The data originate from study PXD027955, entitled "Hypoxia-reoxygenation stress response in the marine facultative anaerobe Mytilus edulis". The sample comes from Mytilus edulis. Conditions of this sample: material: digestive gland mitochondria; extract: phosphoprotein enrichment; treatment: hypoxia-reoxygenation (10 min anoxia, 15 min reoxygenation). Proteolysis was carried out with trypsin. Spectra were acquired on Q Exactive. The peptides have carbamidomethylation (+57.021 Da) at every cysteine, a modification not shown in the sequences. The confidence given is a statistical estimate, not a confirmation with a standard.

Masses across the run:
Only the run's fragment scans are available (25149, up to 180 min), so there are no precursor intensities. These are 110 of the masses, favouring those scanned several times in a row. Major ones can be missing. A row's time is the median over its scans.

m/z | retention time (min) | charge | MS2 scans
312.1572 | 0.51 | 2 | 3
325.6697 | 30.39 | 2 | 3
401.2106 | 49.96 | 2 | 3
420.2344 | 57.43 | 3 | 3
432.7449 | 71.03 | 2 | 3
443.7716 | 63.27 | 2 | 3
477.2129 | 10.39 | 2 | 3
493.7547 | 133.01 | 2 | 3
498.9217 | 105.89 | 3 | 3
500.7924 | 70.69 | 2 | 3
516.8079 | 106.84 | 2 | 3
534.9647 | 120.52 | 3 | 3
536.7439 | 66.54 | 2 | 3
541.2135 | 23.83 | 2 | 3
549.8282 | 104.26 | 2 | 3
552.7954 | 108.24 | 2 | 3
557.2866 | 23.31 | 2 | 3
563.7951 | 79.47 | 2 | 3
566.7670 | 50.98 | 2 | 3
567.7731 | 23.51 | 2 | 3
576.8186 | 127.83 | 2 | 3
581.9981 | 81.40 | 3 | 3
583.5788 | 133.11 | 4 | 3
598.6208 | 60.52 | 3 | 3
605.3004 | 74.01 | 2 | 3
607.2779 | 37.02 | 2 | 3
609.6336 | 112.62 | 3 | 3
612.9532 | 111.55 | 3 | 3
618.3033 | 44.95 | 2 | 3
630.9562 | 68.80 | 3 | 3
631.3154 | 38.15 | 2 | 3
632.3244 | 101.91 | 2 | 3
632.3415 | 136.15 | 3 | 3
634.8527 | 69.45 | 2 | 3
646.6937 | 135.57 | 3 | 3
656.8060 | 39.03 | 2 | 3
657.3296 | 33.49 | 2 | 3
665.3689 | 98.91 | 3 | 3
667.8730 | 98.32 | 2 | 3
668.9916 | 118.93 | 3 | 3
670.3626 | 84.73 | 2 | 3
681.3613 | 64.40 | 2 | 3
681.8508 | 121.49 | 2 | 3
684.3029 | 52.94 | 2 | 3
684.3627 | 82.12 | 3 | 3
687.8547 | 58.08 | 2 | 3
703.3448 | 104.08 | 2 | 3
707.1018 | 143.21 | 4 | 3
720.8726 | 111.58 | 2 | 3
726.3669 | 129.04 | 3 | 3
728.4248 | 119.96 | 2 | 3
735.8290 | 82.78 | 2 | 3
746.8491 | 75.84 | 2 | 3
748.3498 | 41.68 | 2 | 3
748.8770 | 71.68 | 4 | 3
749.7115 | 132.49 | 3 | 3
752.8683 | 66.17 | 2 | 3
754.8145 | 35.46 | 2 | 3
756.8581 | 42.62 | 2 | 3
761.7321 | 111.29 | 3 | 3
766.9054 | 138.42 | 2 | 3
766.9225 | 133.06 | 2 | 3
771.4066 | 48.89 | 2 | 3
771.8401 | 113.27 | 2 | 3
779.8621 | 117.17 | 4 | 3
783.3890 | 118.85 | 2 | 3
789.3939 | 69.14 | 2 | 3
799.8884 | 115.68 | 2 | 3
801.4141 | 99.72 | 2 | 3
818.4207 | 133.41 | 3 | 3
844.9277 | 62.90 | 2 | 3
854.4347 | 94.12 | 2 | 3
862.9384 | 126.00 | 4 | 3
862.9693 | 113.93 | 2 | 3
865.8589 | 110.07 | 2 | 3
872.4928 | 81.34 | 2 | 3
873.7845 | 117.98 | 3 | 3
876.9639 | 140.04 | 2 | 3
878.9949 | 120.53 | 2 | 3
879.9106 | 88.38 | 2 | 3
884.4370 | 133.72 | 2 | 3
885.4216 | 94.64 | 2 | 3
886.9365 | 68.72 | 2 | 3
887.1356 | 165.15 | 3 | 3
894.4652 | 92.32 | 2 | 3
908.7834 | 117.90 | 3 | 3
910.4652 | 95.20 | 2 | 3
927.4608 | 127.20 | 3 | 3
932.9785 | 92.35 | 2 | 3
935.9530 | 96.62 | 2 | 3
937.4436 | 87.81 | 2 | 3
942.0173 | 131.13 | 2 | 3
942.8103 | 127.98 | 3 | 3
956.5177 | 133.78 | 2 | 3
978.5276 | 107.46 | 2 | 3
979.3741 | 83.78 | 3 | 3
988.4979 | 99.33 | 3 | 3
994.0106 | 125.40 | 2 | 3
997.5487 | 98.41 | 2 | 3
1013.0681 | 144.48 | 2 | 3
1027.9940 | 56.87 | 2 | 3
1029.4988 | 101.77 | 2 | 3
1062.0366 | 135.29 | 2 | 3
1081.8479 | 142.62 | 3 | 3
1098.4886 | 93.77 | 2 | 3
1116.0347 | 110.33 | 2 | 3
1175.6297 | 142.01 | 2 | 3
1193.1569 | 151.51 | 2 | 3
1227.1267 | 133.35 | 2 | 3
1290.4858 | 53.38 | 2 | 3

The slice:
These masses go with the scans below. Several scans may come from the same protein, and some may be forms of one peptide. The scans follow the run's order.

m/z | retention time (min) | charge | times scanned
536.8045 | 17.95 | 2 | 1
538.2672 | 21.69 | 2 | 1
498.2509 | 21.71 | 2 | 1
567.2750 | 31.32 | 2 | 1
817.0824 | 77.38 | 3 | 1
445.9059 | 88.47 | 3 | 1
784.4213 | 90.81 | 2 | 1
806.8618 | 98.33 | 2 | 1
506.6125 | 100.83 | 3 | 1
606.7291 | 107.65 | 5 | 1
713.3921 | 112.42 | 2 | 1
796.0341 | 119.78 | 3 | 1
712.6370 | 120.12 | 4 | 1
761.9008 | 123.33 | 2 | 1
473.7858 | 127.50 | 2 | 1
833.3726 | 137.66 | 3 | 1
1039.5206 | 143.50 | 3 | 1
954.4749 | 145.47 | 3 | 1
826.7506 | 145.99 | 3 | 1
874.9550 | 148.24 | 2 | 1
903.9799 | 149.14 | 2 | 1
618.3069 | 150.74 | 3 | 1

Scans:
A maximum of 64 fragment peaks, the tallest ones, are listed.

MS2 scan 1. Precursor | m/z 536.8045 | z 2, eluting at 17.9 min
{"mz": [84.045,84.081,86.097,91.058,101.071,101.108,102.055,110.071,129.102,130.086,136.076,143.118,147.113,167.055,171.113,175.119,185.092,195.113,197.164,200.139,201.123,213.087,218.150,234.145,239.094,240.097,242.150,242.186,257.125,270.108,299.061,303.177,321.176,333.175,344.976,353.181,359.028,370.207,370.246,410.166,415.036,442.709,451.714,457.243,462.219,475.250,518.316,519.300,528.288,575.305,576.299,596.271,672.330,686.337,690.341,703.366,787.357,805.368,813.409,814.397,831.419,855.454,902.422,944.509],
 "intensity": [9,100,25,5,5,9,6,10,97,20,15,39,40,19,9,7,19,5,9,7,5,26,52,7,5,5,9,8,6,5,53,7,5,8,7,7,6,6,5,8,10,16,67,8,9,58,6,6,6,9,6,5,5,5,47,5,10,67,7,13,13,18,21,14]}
Interpretation: KLQQIEDAK
Probability correct: 0.99
Annotated peaks:
84.045 imm(E-H2O)
84.081 imm(K-NH3)
86.097 imm(L/I)
101.071 imm(Q)
101.108 a1
102.055 imm(E)
129.102 y1-H2O
130.086 y1-NH3
147.113 y1
200.139 y2-H2O
201.123 y2-NH3
218.150 y2
242.186 b2
333.175 y3
370.207 LQQ internal
370.246 b3
462.219 y4
528.288 parent-NH3²⁺
575.305 y5
686.337 y6-NH3
703.366 y6
813.409 y7-H2O
814.397 y7-NH3
831.419 y7
855.454 b7
944.509 y8

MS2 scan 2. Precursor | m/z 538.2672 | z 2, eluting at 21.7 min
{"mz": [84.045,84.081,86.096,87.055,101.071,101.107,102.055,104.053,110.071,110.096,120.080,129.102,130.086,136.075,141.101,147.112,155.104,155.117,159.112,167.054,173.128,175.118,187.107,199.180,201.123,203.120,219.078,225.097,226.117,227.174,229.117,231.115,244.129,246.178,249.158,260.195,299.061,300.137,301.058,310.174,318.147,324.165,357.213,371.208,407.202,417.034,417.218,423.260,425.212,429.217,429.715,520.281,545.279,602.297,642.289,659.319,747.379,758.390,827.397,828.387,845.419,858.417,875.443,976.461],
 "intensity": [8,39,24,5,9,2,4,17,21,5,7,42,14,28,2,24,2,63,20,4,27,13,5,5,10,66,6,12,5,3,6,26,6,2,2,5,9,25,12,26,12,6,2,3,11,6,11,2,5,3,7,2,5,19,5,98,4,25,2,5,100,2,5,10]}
Interpretation: VMSVGGQGGQR
Probability correct: 0.99
Annotated peaks:
84.045 imm(Q-NH3)
101.071 imm(Q)
104.053 imm(M)
159.112 SV-CO internal
175.118 y1
187.107 SV internal
203.120 a2
219.078 MS internal
226.117 SVG-H2O internal
231.115 b2
244.129 SVG internal
300.137 b3-H2O
318.147 b3
417.218 b4
545.279 y5
602.297 y6
642.289 b7-NH3
659.319 b7
758.390 y8
828.387 y9-NH3
845.419 y9
976.461 y10

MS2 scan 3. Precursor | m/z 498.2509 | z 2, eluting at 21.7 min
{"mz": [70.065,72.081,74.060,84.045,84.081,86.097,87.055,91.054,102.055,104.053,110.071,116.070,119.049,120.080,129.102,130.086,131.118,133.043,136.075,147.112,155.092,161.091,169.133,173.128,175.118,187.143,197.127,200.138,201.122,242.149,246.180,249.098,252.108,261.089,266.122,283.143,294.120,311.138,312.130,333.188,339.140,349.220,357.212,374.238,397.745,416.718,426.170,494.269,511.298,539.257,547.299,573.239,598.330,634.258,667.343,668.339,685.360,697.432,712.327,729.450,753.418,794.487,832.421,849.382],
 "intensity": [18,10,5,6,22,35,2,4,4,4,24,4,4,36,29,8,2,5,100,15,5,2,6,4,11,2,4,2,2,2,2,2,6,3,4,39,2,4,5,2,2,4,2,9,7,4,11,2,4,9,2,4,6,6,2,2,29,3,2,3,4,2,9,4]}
Interpretation: YFSSHNLK
Probability correct: 0.99
Annotated peaks:
84.081 imm(K-NH3)
86.097 imm(L/I)
87.055 imm(N)
110.071 imm(H)
120.080 imm(F)
129.102 y1-H2O
130.086 y1-NH3
136.075 imm(Y)
147.112 y1
252.108 HN internal
283.143 a2
294.120 SSH-H2O internal
311.138 b2
312.130 SSH internal
339.140 SHN internal
357.212 y3-NH3
374.238 y3
416.718 y7²⁺
426.170 SSHN internal
494.269 y4-NH3
511.298 y4
598.330 y5
667.343 y6-H2O
668.339 y6-NH3
685.360 y6
832.421 y7
849.382 b7

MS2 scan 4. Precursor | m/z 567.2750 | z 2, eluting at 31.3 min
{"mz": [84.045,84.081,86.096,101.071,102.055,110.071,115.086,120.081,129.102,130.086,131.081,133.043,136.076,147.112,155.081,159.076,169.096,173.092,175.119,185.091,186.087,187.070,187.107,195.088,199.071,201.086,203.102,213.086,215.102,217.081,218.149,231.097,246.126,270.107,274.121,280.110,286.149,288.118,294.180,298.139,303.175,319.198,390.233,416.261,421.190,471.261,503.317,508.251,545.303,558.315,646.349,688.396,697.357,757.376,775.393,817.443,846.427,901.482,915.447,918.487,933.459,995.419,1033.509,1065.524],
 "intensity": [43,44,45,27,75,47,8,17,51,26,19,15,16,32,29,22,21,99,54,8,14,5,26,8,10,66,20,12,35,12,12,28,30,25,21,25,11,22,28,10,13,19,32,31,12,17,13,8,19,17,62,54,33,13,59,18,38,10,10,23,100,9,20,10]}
Interpretation: AESAETELQR
Probability correct: 0.99
Annotated peaks:
84.045 imm(E-H2O)
86.096 imm(L/I)
101.071 imm(Q)
102.055 imm(E)
173.092 a2
175.119 y1
201.086 b2
270.107 b3-H2O
286.149 y2-NH3
288.118 b3
303.175 y2
416.261 y3
545.303 y4
646.349 y5
757.376 y6-H2O
775.393 y6
846.427 y7
915.447 y8-H2O
933.459 y8

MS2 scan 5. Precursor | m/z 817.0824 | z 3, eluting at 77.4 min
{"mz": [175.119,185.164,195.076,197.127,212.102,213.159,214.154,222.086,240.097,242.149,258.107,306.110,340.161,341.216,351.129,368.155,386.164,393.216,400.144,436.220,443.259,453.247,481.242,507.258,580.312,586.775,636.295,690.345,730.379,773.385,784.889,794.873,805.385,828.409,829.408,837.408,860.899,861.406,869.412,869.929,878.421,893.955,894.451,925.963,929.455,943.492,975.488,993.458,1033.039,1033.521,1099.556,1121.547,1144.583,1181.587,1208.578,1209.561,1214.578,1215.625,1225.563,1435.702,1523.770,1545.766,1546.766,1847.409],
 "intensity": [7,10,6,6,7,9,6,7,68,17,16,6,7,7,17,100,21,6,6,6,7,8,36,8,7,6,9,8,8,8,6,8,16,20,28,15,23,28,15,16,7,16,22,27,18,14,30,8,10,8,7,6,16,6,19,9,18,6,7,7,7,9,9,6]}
Interpretation: not identified

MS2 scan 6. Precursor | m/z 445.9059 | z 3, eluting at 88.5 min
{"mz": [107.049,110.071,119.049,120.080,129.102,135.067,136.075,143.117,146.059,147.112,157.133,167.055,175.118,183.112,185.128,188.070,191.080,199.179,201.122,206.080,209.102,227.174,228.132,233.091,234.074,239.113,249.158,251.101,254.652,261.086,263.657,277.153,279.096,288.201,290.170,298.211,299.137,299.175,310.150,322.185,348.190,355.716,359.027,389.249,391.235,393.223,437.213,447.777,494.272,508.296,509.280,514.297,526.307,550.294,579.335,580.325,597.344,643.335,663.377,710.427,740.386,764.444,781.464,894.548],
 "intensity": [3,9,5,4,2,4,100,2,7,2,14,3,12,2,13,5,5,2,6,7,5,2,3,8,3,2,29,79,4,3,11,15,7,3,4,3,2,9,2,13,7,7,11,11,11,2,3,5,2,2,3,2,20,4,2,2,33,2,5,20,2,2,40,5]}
Interpretation: DYYLALAHTIR
Probability correct: 0.99
Annotated peaks:
110.071 imm(H)
136.075 imm(Y)
157.133 LA-CO internal
175.118 y1
185.128 LA internal
209.102 AH internal
239.113 HT internal
249.158 YL-CO internal
251.101 a2
254.652 y4-H2O²⁺
261.086 b2-H2O
263.657 y4²⁺
277.153 YL internal
279.096 b2
288.201 y2
290.170 y5-H2O²⁺
298.211 LAL internal
299.175 y5²⁺
310.150 AHT internal
322.185 LAH internal
348.190 YLA internal
355.716 y6²⁺
389.249 y3
391.235 y7²⁺
393.223 ALAH internal
447.777 y8²⁺
508.296 y4-H2O
509.280 y4-NH3
526.307 y4
579.335 y5-H2O
597.344 y5
710.427 y6
764.444 y7-NH3
781.464 y7
894.548 y8

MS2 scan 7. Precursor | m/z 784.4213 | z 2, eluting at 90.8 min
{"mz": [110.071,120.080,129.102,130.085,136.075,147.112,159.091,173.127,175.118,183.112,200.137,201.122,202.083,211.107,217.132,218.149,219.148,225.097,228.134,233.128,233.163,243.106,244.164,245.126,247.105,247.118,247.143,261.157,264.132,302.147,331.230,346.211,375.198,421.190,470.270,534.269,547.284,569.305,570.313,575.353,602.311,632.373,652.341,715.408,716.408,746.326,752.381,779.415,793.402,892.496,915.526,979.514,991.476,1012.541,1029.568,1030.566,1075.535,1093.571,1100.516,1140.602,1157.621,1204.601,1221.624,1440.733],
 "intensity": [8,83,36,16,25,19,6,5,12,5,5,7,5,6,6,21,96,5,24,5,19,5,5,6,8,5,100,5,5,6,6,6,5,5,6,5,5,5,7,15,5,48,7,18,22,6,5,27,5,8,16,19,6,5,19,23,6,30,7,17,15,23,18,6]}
Interpretation: KAYLVGM(ox)LESEALK
Probability correct: 0.95
Annotated peaks:
129.102 y1-H2O
130.085 y1-NH3
136.075 imm(Y)
147.112 y1
183.112 b2-NH3
200.137 b2
331.230 y3
575.353 b5
632.373 b6
715.408 b7-CH4SO
779.415 b7
892.496 b8
1075.535 y10-NH3

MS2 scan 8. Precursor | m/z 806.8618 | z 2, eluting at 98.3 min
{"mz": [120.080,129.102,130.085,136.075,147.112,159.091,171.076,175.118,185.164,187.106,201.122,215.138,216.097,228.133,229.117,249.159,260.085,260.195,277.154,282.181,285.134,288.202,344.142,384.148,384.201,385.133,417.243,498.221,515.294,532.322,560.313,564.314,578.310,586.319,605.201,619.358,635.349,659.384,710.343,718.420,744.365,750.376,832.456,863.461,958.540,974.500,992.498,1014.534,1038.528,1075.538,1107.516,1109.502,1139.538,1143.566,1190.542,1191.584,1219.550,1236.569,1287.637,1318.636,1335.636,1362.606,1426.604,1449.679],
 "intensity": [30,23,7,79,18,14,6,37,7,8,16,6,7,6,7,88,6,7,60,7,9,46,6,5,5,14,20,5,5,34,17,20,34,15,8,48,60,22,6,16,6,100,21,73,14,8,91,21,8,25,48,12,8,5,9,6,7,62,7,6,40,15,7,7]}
Interpretation: VSGDDM(ox)EIDAFELR
Probability correct: 0.99
Annotated peaks:
120.080 imm(F)
175.118 y1
187.106 b2
260.085 SGD internal
288.202 y2
417.243 y3
564.314 y4
635.349 y5
750.376 y6
863.461 y7
974.500 y8-H2O
992.498 y8
1075.538 y9-CH4SO
1139.538 y9
1362.606 y12-CH4SO
1426.604 y12

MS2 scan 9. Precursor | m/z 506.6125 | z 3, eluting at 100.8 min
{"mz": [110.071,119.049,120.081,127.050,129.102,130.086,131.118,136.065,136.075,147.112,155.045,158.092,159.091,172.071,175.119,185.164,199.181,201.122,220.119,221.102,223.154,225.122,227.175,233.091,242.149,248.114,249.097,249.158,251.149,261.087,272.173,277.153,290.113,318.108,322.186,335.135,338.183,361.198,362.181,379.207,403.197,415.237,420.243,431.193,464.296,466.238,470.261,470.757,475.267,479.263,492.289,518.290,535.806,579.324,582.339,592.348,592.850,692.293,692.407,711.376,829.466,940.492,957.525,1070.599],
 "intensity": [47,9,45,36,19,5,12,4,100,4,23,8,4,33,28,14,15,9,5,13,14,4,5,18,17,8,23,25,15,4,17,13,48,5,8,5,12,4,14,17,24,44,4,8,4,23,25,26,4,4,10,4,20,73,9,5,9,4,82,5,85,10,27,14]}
Interpretation: GNYLLQHLLQYR
Probability correct: 0.99
Annotated peaks:
110.071 imm(H)
136.075 imm(Y)
155.045 b2-NH3
158.092 y1-NH3
172.071 b2
175.119 y1
199.181 LL-CO internal
223.154 HL-CO internal
227.175 LL internal
242.149 LQ internal
249.158 YL-CO internal
251.149 HL internal
277.153 YL internal
318.108 b3-NH3
335.135 b3
338.183 y2
379.207 LQH internal
415.237 y6²⁺
431.193 b4-NH3
466.238 y3
470.261 b8²⁺
470.757 y7-NH3²⁺
479.263 y7²⁺
492.289 LLQH internal
518.290 b9-NH3²⁺
535.806 y8²⁺
579.324 y4
592.348 y9²⁺
692.407 y5
829.466 y6
940.492 y7-NH3
957.525 y7
1070.599 y8

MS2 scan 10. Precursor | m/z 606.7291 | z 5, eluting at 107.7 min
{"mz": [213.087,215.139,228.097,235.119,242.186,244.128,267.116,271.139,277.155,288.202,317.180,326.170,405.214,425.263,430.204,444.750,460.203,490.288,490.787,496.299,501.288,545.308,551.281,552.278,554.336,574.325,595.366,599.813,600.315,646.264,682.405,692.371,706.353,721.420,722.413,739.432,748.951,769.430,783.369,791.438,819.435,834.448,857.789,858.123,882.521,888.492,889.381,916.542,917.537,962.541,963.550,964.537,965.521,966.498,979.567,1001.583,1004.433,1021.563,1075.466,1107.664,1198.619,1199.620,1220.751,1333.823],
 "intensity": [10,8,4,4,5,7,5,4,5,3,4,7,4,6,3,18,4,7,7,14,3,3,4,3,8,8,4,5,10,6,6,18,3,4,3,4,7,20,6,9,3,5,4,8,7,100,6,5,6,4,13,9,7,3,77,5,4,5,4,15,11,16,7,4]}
Interpretation: LTSGVADSEKDPGFQYLIKPISSVAHLR via the M+1 peak
Probability correct: 0.99
Annotated peaks:
215.139 b2
244.128 SGV internal
288.202 y2
405.214 QYL internal
425.263 y3
460.203 DSEK internal
490.288 y9²⁺
490.787 y9²⁺ iso1
496.299 y4
552.278 FQYL internal
554.336 y10²⁺
595.366 y5
682.405 y6
706.353 PGFQYL internal
748.951 y13²⁺
769.430 y7
857.789 y23³⁺
858.123 y23³⁺ iso1
882.521 y8
962.541 y9-NH3
963.550 y17²⁺
979.567 y9
1107.664 y10
1220.751 y11
1333.823 y12

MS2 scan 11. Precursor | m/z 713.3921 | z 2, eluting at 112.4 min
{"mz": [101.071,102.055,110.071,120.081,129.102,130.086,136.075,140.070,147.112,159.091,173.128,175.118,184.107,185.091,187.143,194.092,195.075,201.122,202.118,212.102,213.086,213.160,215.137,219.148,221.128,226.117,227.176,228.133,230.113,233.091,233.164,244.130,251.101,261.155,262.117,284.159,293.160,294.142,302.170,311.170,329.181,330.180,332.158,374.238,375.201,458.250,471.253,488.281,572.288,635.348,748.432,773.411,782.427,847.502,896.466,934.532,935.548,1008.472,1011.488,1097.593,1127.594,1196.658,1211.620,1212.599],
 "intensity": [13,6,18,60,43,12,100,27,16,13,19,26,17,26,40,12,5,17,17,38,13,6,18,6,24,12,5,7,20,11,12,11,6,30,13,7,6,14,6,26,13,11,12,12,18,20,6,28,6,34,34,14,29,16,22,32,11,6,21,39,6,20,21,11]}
Interpretation: QTVYSVLFNLNK
Probability correct: 0.99
Annotated peaks:
101.071 a1
120.081 imm(F)
129.102 y1-H2O
130.086 y1-NH3
136.075 imm(Y)
147.112 y1
173.128 TV-CO internal
201.122 TV internal
202.118 a2
212.102 b2-H2O
213.086 b2-NH3
213.160 VL internal
228.133 NL internal
230.113 b2
233.091 YS-H2O internal
244.130 y2-NH3
251.101 YS internal
261.155 y2
262.117 FN internal
311.170 b3-H2O
329.181 b3
374.238 y3
375.201 LFN internal
471.253 y4-NH3
488.281 y4
635.348 y5
748.432 y6
773.411 b7-H2O
847.502 y7
934.532 y8
1097.593 y9
1196.658 y10

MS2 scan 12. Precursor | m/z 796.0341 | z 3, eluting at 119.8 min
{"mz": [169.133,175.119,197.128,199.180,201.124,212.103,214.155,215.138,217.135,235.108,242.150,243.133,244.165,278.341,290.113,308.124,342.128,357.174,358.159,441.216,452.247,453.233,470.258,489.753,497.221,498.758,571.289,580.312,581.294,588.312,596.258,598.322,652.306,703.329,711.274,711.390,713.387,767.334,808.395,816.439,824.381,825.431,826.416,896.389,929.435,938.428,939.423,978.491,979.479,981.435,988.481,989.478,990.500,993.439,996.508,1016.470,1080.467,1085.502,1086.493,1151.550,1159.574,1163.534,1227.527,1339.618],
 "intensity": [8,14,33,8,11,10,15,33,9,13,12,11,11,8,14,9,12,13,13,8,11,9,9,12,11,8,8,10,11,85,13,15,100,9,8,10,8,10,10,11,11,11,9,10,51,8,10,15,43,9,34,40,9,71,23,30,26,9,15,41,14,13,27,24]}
Interpretation: QLLDQINNGYFSPEDPNM(ox)FK
Probability correct: 0.90
Annotated peaks:
214.155 a2
242.150 b2
342.128 PED internal
357.174 LDQ internal
441.216 y3
452.247 b4-H2O
453.233 b4-NH3
470.258 b4
497.221 y8²⁺
580.312 b5-H2O
581.294 b5-NH3
588.312 y5-CH4SO
598.322 b5
652.306 y5
711.390 b6
767.334 y6
825.431 b7
896.389 y7
929.435 y8-CH4SO
978.491 b9-H2O
979.479 b9-NH3
993.439 y8
996.508 b9
1016.470 y9-CH4SO
1080.467 y9
1159.574 b10
1163.534 y10-CH4SO
1227.527 y10

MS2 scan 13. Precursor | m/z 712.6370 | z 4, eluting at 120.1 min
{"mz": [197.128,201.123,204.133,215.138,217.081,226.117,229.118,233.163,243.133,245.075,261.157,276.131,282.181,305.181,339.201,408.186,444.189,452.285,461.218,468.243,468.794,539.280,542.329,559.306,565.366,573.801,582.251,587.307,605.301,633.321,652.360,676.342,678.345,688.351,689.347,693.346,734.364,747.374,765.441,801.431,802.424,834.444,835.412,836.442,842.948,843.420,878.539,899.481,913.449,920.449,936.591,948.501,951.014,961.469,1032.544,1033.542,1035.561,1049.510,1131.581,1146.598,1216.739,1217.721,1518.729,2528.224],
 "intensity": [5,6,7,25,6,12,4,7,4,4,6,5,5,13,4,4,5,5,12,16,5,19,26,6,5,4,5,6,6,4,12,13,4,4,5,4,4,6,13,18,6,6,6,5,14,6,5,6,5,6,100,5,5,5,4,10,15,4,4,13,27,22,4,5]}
Interpretation: TITKDELFTIEDSHPQIILIAYTGK via the M+1 peak
Probability correct: 0.99
Annotated peaks:
197.128 b2-H2O
204.133 y2
215.138 b2
305.181 y3
339.201 PQI internal
452.285 PQII internal
468.243 y4
539.280 y5
559.306 b5
565.366 PQIIL internal
652.360 y6
688.351 b6
747.374 b13²⁺
765.441 y7
801.431 b7
834.444 y15-NH3²⁺
842.948 y15²⁺
878.539 y8
899.481 y16²⁺
948.501 b8
1216.739 y11

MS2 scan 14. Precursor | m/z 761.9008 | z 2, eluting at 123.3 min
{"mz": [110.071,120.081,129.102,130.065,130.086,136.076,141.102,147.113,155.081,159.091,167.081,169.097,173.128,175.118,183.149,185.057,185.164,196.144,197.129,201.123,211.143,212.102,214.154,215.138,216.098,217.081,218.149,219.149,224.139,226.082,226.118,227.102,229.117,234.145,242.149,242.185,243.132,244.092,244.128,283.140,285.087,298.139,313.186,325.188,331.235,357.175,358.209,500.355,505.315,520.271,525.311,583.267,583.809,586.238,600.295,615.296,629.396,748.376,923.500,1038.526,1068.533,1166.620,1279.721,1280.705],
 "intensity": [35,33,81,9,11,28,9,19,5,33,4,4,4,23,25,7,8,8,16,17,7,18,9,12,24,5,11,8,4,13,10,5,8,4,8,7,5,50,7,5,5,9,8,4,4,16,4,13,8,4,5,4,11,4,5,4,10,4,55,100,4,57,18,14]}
Interpretation: NELKDYMELLVR
Probability correct: 0.99
Annotated peaks:
136.076 imm(Y)
175.118 y1
215.138 EL-CO internal
216.098 a2
226.082 b2-H2O
242.185 LK internal
243.132 EL internal
244.092 b2
244.128 KD internal
357.175 b3
500.355 y4
520.271 LKDY internal
583.267 b5-NH3
583.809 y9²⁺
600.295 b5
629.396 y5
923.500 y7
1038.526 y8
1166.620 y9

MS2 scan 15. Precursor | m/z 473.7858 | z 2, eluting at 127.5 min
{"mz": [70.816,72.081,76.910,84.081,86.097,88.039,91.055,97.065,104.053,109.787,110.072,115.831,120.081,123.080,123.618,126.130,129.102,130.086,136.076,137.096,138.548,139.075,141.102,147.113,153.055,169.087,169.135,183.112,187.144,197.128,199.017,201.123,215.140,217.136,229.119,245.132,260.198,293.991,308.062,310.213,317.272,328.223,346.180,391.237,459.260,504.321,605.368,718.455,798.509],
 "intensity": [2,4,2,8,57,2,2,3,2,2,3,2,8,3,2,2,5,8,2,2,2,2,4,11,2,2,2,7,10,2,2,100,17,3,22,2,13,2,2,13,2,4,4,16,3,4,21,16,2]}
Interpretation: DLLTIMLK
Probability correct: 0.99
Annotated peaks:
84.081 imm(K-NH3)
86.097 imm(L/I)
88.039 a1
104.053 imm(M)
129.102 y1-H2O
130.086 y1-NH3
147.113 y1
187.144 LT-CO internal
197.128 LT-H2O internal
201.123 a2
215.140 LT internal
217.136 IM-CO internal
229.119 b2
245.132 IM internal
260.198 y2
310.213 LLT-H2O internal
328.223 LLT internal
346.180 TIM internal
391.237 y3
459.260 LTIM internal
504.321 y4
605.368 y5
718.455 y6

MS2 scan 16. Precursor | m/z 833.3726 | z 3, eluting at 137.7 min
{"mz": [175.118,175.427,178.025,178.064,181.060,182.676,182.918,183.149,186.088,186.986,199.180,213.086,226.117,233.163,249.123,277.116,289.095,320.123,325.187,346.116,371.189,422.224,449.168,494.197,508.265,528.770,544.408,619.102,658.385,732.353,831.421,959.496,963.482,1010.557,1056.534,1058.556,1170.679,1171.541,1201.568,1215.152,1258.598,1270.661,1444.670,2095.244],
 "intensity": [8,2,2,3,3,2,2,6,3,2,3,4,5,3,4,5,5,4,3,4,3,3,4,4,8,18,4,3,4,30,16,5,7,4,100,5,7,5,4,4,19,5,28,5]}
Interpretation: GDFECQGFIWSDPQVSHWFR
Probability correct: 0.99
Annotated peaks:
175.118 y1
186.088 QG internal
213.086 DP internal
226.117 PQ internal
249.123 FE-CO internal
277.116 FE internal
289.095 CQ internal
320.123 b3
325.187 PQV internal
346.116 CQG internal
449.168 b4
508.265 y3
528.770 y8²⁺
732.353 y5
831.421 y6
1056.534 y8
1258.598 y10
1444.670 y11

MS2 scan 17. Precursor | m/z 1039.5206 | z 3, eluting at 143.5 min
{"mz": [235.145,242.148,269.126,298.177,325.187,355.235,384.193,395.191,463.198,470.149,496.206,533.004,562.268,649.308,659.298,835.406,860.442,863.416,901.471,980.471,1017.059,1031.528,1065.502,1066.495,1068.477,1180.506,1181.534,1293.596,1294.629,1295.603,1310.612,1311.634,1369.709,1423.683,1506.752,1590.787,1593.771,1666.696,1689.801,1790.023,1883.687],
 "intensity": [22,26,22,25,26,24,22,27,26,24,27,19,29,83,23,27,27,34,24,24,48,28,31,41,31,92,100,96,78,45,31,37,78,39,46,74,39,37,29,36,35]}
Interpretation: none found

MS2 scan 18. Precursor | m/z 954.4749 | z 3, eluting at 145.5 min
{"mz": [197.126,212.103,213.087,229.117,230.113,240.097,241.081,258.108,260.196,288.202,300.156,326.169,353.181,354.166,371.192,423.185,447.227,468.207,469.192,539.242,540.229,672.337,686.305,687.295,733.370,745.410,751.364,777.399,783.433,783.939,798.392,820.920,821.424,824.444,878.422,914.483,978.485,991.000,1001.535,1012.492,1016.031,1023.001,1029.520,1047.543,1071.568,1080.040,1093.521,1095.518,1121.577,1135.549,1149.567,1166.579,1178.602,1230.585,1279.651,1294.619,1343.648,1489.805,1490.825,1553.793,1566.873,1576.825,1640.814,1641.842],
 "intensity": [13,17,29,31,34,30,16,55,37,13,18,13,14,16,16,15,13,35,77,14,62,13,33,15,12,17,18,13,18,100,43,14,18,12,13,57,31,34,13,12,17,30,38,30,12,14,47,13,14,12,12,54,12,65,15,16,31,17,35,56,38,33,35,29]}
Interpretation: QELDAFLAM(ox)SVSPLLHDVQTM(ox)QDLK
Probability correct: 0.90
Annotated peaks:
229.117 LD internal
230.113 a2
240.097 b2-H2O
241.081 b2-NH3
258.108 b2
260.196 y2
300.156 LDA internal
353.181 b3-H2O
354.166 b3-NH3
371.192 b3
468.207 b4-H2O
469.192 b4-NH3
539.242 b5-H2O
540.229 b5-NH3
672.337 y11²⁺
686.305 b6-H2O
687.295 b6-NH3
751.364 y6
777.399 y13²⁺
820.920 y14²⁺
821.424 y14²⁺ iso1
978.485 y8
991.000 y18-CH4SO²⁺
1023.001 y18²⁺
1029.520 y9-CH4SO
1093.521 y9
1166.579 y10-CH4SO
1230.585 y10
1343.648 y11
1489.805 y13-CH4SO
1553.793 y13
1576.825 y14-CH4SO
1640.814 y14

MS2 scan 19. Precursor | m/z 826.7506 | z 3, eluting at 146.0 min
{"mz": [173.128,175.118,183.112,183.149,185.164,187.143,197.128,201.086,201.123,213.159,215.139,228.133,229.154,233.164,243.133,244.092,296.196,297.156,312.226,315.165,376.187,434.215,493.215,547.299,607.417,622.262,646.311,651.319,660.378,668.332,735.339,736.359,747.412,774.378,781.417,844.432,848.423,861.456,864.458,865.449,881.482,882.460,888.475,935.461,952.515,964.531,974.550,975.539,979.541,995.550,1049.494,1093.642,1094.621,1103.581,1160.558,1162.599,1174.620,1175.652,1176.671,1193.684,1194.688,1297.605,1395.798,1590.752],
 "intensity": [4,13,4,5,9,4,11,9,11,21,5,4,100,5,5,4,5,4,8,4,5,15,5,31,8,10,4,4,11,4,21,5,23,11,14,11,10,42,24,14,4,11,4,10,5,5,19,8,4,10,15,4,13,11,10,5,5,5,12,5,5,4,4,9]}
Interpretation: unknown

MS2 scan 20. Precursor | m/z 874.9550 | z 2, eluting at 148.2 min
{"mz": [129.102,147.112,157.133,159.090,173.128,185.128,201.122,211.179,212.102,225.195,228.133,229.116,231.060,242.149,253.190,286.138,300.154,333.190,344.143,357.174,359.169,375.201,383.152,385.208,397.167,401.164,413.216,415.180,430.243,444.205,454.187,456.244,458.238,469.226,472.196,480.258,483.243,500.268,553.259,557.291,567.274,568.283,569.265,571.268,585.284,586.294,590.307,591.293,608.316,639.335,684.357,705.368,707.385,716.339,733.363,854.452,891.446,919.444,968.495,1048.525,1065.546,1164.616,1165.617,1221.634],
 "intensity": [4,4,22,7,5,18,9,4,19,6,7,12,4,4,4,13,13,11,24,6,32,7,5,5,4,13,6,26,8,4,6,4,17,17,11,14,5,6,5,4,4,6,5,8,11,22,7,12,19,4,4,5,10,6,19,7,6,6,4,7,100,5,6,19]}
Interpretation: ALDDLGVPNFVQFWK
Probability correct: 0.99
Annotated peaks:
129.102 y1-H2O
147.112 y1
157.133 a2
159.090 imm(W)
185.128 b2
201.122 LD-CO internal
212.102 PN internal
228.133 VQ internal
229.116 LD internal
231.060 DD internal
286.138 DLG internal
300.154 b3
333.190 y2
344.143 LDD internal
359.169 PNF internal
375.201 FVQ internal
385.208 DLGV internal
397.167 b4-H2O
401.164 DDLG internal
415.180 b4
458.238 VPNF internal
480.258 y3
557.291 a6
567.274 b6-H2O
585.284 b6
586.294 PNFVQ internal
590.307 y4-H2O
591.293 y4-NH3
608.316 y4
684.357 b7
707.385 y5
733.363 PNFVQF internal
854.452 y6
968.495 y7
1048.525 y8-NH3
1065.546 y8
1164.616 y9
1165.617 y9 iso1
1221.634 y10

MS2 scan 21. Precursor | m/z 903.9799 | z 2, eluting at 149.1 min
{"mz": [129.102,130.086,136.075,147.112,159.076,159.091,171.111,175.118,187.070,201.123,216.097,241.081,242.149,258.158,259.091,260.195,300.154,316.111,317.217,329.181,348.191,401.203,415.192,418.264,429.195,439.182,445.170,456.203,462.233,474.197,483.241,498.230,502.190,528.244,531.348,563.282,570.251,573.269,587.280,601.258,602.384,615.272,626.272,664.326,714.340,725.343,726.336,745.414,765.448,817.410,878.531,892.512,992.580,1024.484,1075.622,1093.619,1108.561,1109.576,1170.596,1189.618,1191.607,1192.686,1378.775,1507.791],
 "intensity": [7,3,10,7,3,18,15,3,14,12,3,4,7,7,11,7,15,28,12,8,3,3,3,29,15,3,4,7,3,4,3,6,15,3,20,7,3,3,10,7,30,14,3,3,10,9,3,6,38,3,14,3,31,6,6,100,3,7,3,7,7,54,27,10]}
Interpretation: IGEEWVTNLYALTGLK
Probability correct: 0.90
Annotated peaks:
129.102 y1-H2O
130.086 y1-NH3
136.075 imm(Y)
147.112 y1
159.076 TG internal
159.091 imm(W)
171.111 b2
187.070 GE internal
201.123 VT internal
216.097 TN internal
241.081 EE-H2O internal
259.091 EE internal
260.195 y2
300.154 b3
316.111 GEE internal
317.217 y3
329.181 TNL internal
348.191 LYA internal
401.203 a4
415.192 EWV internal
418.264 y4
429.195 b4
445.170 EEW internal
462.233 NLYA internal
502.190 GEEW internal
531.348 y5
587.280 a5
602.384 y6
615.272 b5
714.340 b6
765.448 y7
878.531 y8
992.580 y9
1093.619 y10
1192.686 y11
1378.775 y12
1507.791 y13

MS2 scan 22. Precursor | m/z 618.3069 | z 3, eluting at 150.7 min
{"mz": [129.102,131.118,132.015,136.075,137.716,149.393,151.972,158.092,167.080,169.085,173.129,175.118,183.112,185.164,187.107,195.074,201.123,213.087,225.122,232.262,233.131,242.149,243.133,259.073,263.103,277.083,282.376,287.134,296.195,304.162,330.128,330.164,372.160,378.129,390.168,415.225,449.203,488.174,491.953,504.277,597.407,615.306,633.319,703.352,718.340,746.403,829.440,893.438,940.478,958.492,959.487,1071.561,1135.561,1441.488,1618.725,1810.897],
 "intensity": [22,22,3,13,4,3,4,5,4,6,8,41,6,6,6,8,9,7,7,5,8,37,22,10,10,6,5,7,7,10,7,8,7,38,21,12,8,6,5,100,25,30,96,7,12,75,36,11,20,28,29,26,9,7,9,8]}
Interpretation: LQFDDVLEM(ox)LESLER
Probability correct: 0.99
Annotated peaks:
158.092 y1-NH3
173.129 SL-CO internal
175.118 y1
183.112 SL-H2O internal
201.123 SL internal
225.122 b2-NH3
242.149 b2
243.133 LE internal
259.073 EM(ox)-H2O internal
263.103 FD internal
277.083 EM(ox) internal
287.134 y2-NH3
304.162 y2
330.128 DDV internal
330.164 LES internal
372.160 LEM(ox)-H2O internal
378.129 FDD internal
390.168 LEM(ox) internal
504.277 y4
615.306 y5-H2O
633.319 y5
718.340 b6
746.403 y6
829.440 y7-CH4SO
893.438 y7
1071.561 y9-CH4SO
1135.561 y9

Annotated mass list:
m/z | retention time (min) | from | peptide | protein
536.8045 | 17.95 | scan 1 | KLQQIEDAK | VPS13A_C (A0A8S3ST88)
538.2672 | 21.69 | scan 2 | VMSVGGQGGQR | Constitutive coactivator of PPAR-gamma-like protein 1,Constitutive coactivator of PPAR-gamma-like protein 2 (A0A8S3VKE3)
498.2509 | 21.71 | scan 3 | YFSSHNLK | Constitutive coactivator of PPAR-gamma-like protein 1,Constitutive coactivator of PPAR-gamma-like protein 2 (A0A8S3VKE3)
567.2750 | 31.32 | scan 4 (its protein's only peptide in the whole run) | AESAETELQR | type I protein arginine methyltransferase (A0A8S3PNG1) (rests on one peptide)
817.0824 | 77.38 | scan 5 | unknown | -
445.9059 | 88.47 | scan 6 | DYYLALAHTIR | Alpha-1,4 glucan phosphorylase (A0A8S3PZL0)
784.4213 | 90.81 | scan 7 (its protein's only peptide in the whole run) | KAYLVGM(ox)LESEALK | DNA topoisomerase 2 (A0A8S3T3L9) (rests on one peptide)
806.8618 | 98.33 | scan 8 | VSGDDM(ox)EIDAFELR | CAPNN (A0A8S3QR75)
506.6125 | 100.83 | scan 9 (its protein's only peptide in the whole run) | GNYLLQHLLQYR | Protein ABHD16A,Protein ABHD16B (A0A8S3RP73) (rests on one peptide)
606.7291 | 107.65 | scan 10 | LTSGVADSEKDPGFQYLIKPISSVAHLR via the M+1 peak | VPS13A_C (A0A8S3ST88)
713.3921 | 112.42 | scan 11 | QTVYSVLFNLNK | Constitutive coactivator of PPAR-gamma-like protein 1,Constitutive coactivator of PPAR-gamma-like protein 2 (A0A8S3VKE3)
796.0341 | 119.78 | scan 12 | QLLDQINNGYFSPEDPNM(ox)FK | Alpha-1,4 glucan phosphorylase (A0A8S3PZL0)
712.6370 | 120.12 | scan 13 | TITKDELFTIEDSHPQIILIAYTGK via the M+1 peak | Fascin (A0A8S3TBM3)
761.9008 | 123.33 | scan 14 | NELKDYMELLVR | Fe-S oxidoreductase (A0A8S3SE58)
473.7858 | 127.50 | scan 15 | DLLTIMLK | CAPNN (A0A8S3QR75)
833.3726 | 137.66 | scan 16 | GDFECQGFIWSDPQVSHWFR | Uncharacterized protein (A0A8S3T628)
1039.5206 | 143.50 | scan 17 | unknown | -
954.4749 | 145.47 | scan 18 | QELDAFLAM(ox)SVSPLLHDVQTM(ox)QDLK | Constitutive coactivator of PPAR-gamma-like protein 1,Constitutive coactivator of PPAR-gamma-like protein 2 (A0A8S3VKE3)
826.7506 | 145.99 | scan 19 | unknown | -
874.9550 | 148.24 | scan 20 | ALDDLGVPNFVQFWK | Fe-S oxidoreductase (A0A8S3SE58)
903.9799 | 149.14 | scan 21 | IGEEWVTNLYALTGLK | Alpha-1,4 glucan phosphorylase (A0A8S3PZL0)
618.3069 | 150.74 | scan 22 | LQFDDVLEM(ox)LESLER | VPS13A_C (A0A8S3ST88)

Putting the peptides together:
- Scans 1, 10 and 22: 3 peptides of VPS13A_C (MEDL_35126, A0A8S3ST88). These scans cover residues 150-158, 271-298 and 329-343 of its 427 residues.
- Scans 2, 3, 11 and 18: 4 peptides of Constitutive coactivator of PPAR-gamma-like protein 1,Constitutive coactivator of PPAR-gamma-like protein 2 (MEDL_65602, A0A8S3VKE3). These scans cover residues 197-204, 514-525, 659-683 and 897-907 of its 1119 residues.
- Scans 6, 12 and 21: 3 peptides of Alpha-1,4 glucan phosphorylase (MEDL_3812, A0A8S3PZL0). These scans cover residues 52-62, 498-513 and 731-750 of its 844 residues.
- Scans 8 and 15: 2 peptides of CAPNN (MEDL_14116, A0A8S3QR75). These scans cover residues 138-145 and 495-508 of its 653 residues.
- Scans 14 and 20: 2 peptides of Fe-S oxidoreductase (MEDL_30065, A0A8S3SE58). These scans cover residues 33-47 and 272-283 of its 360 residues.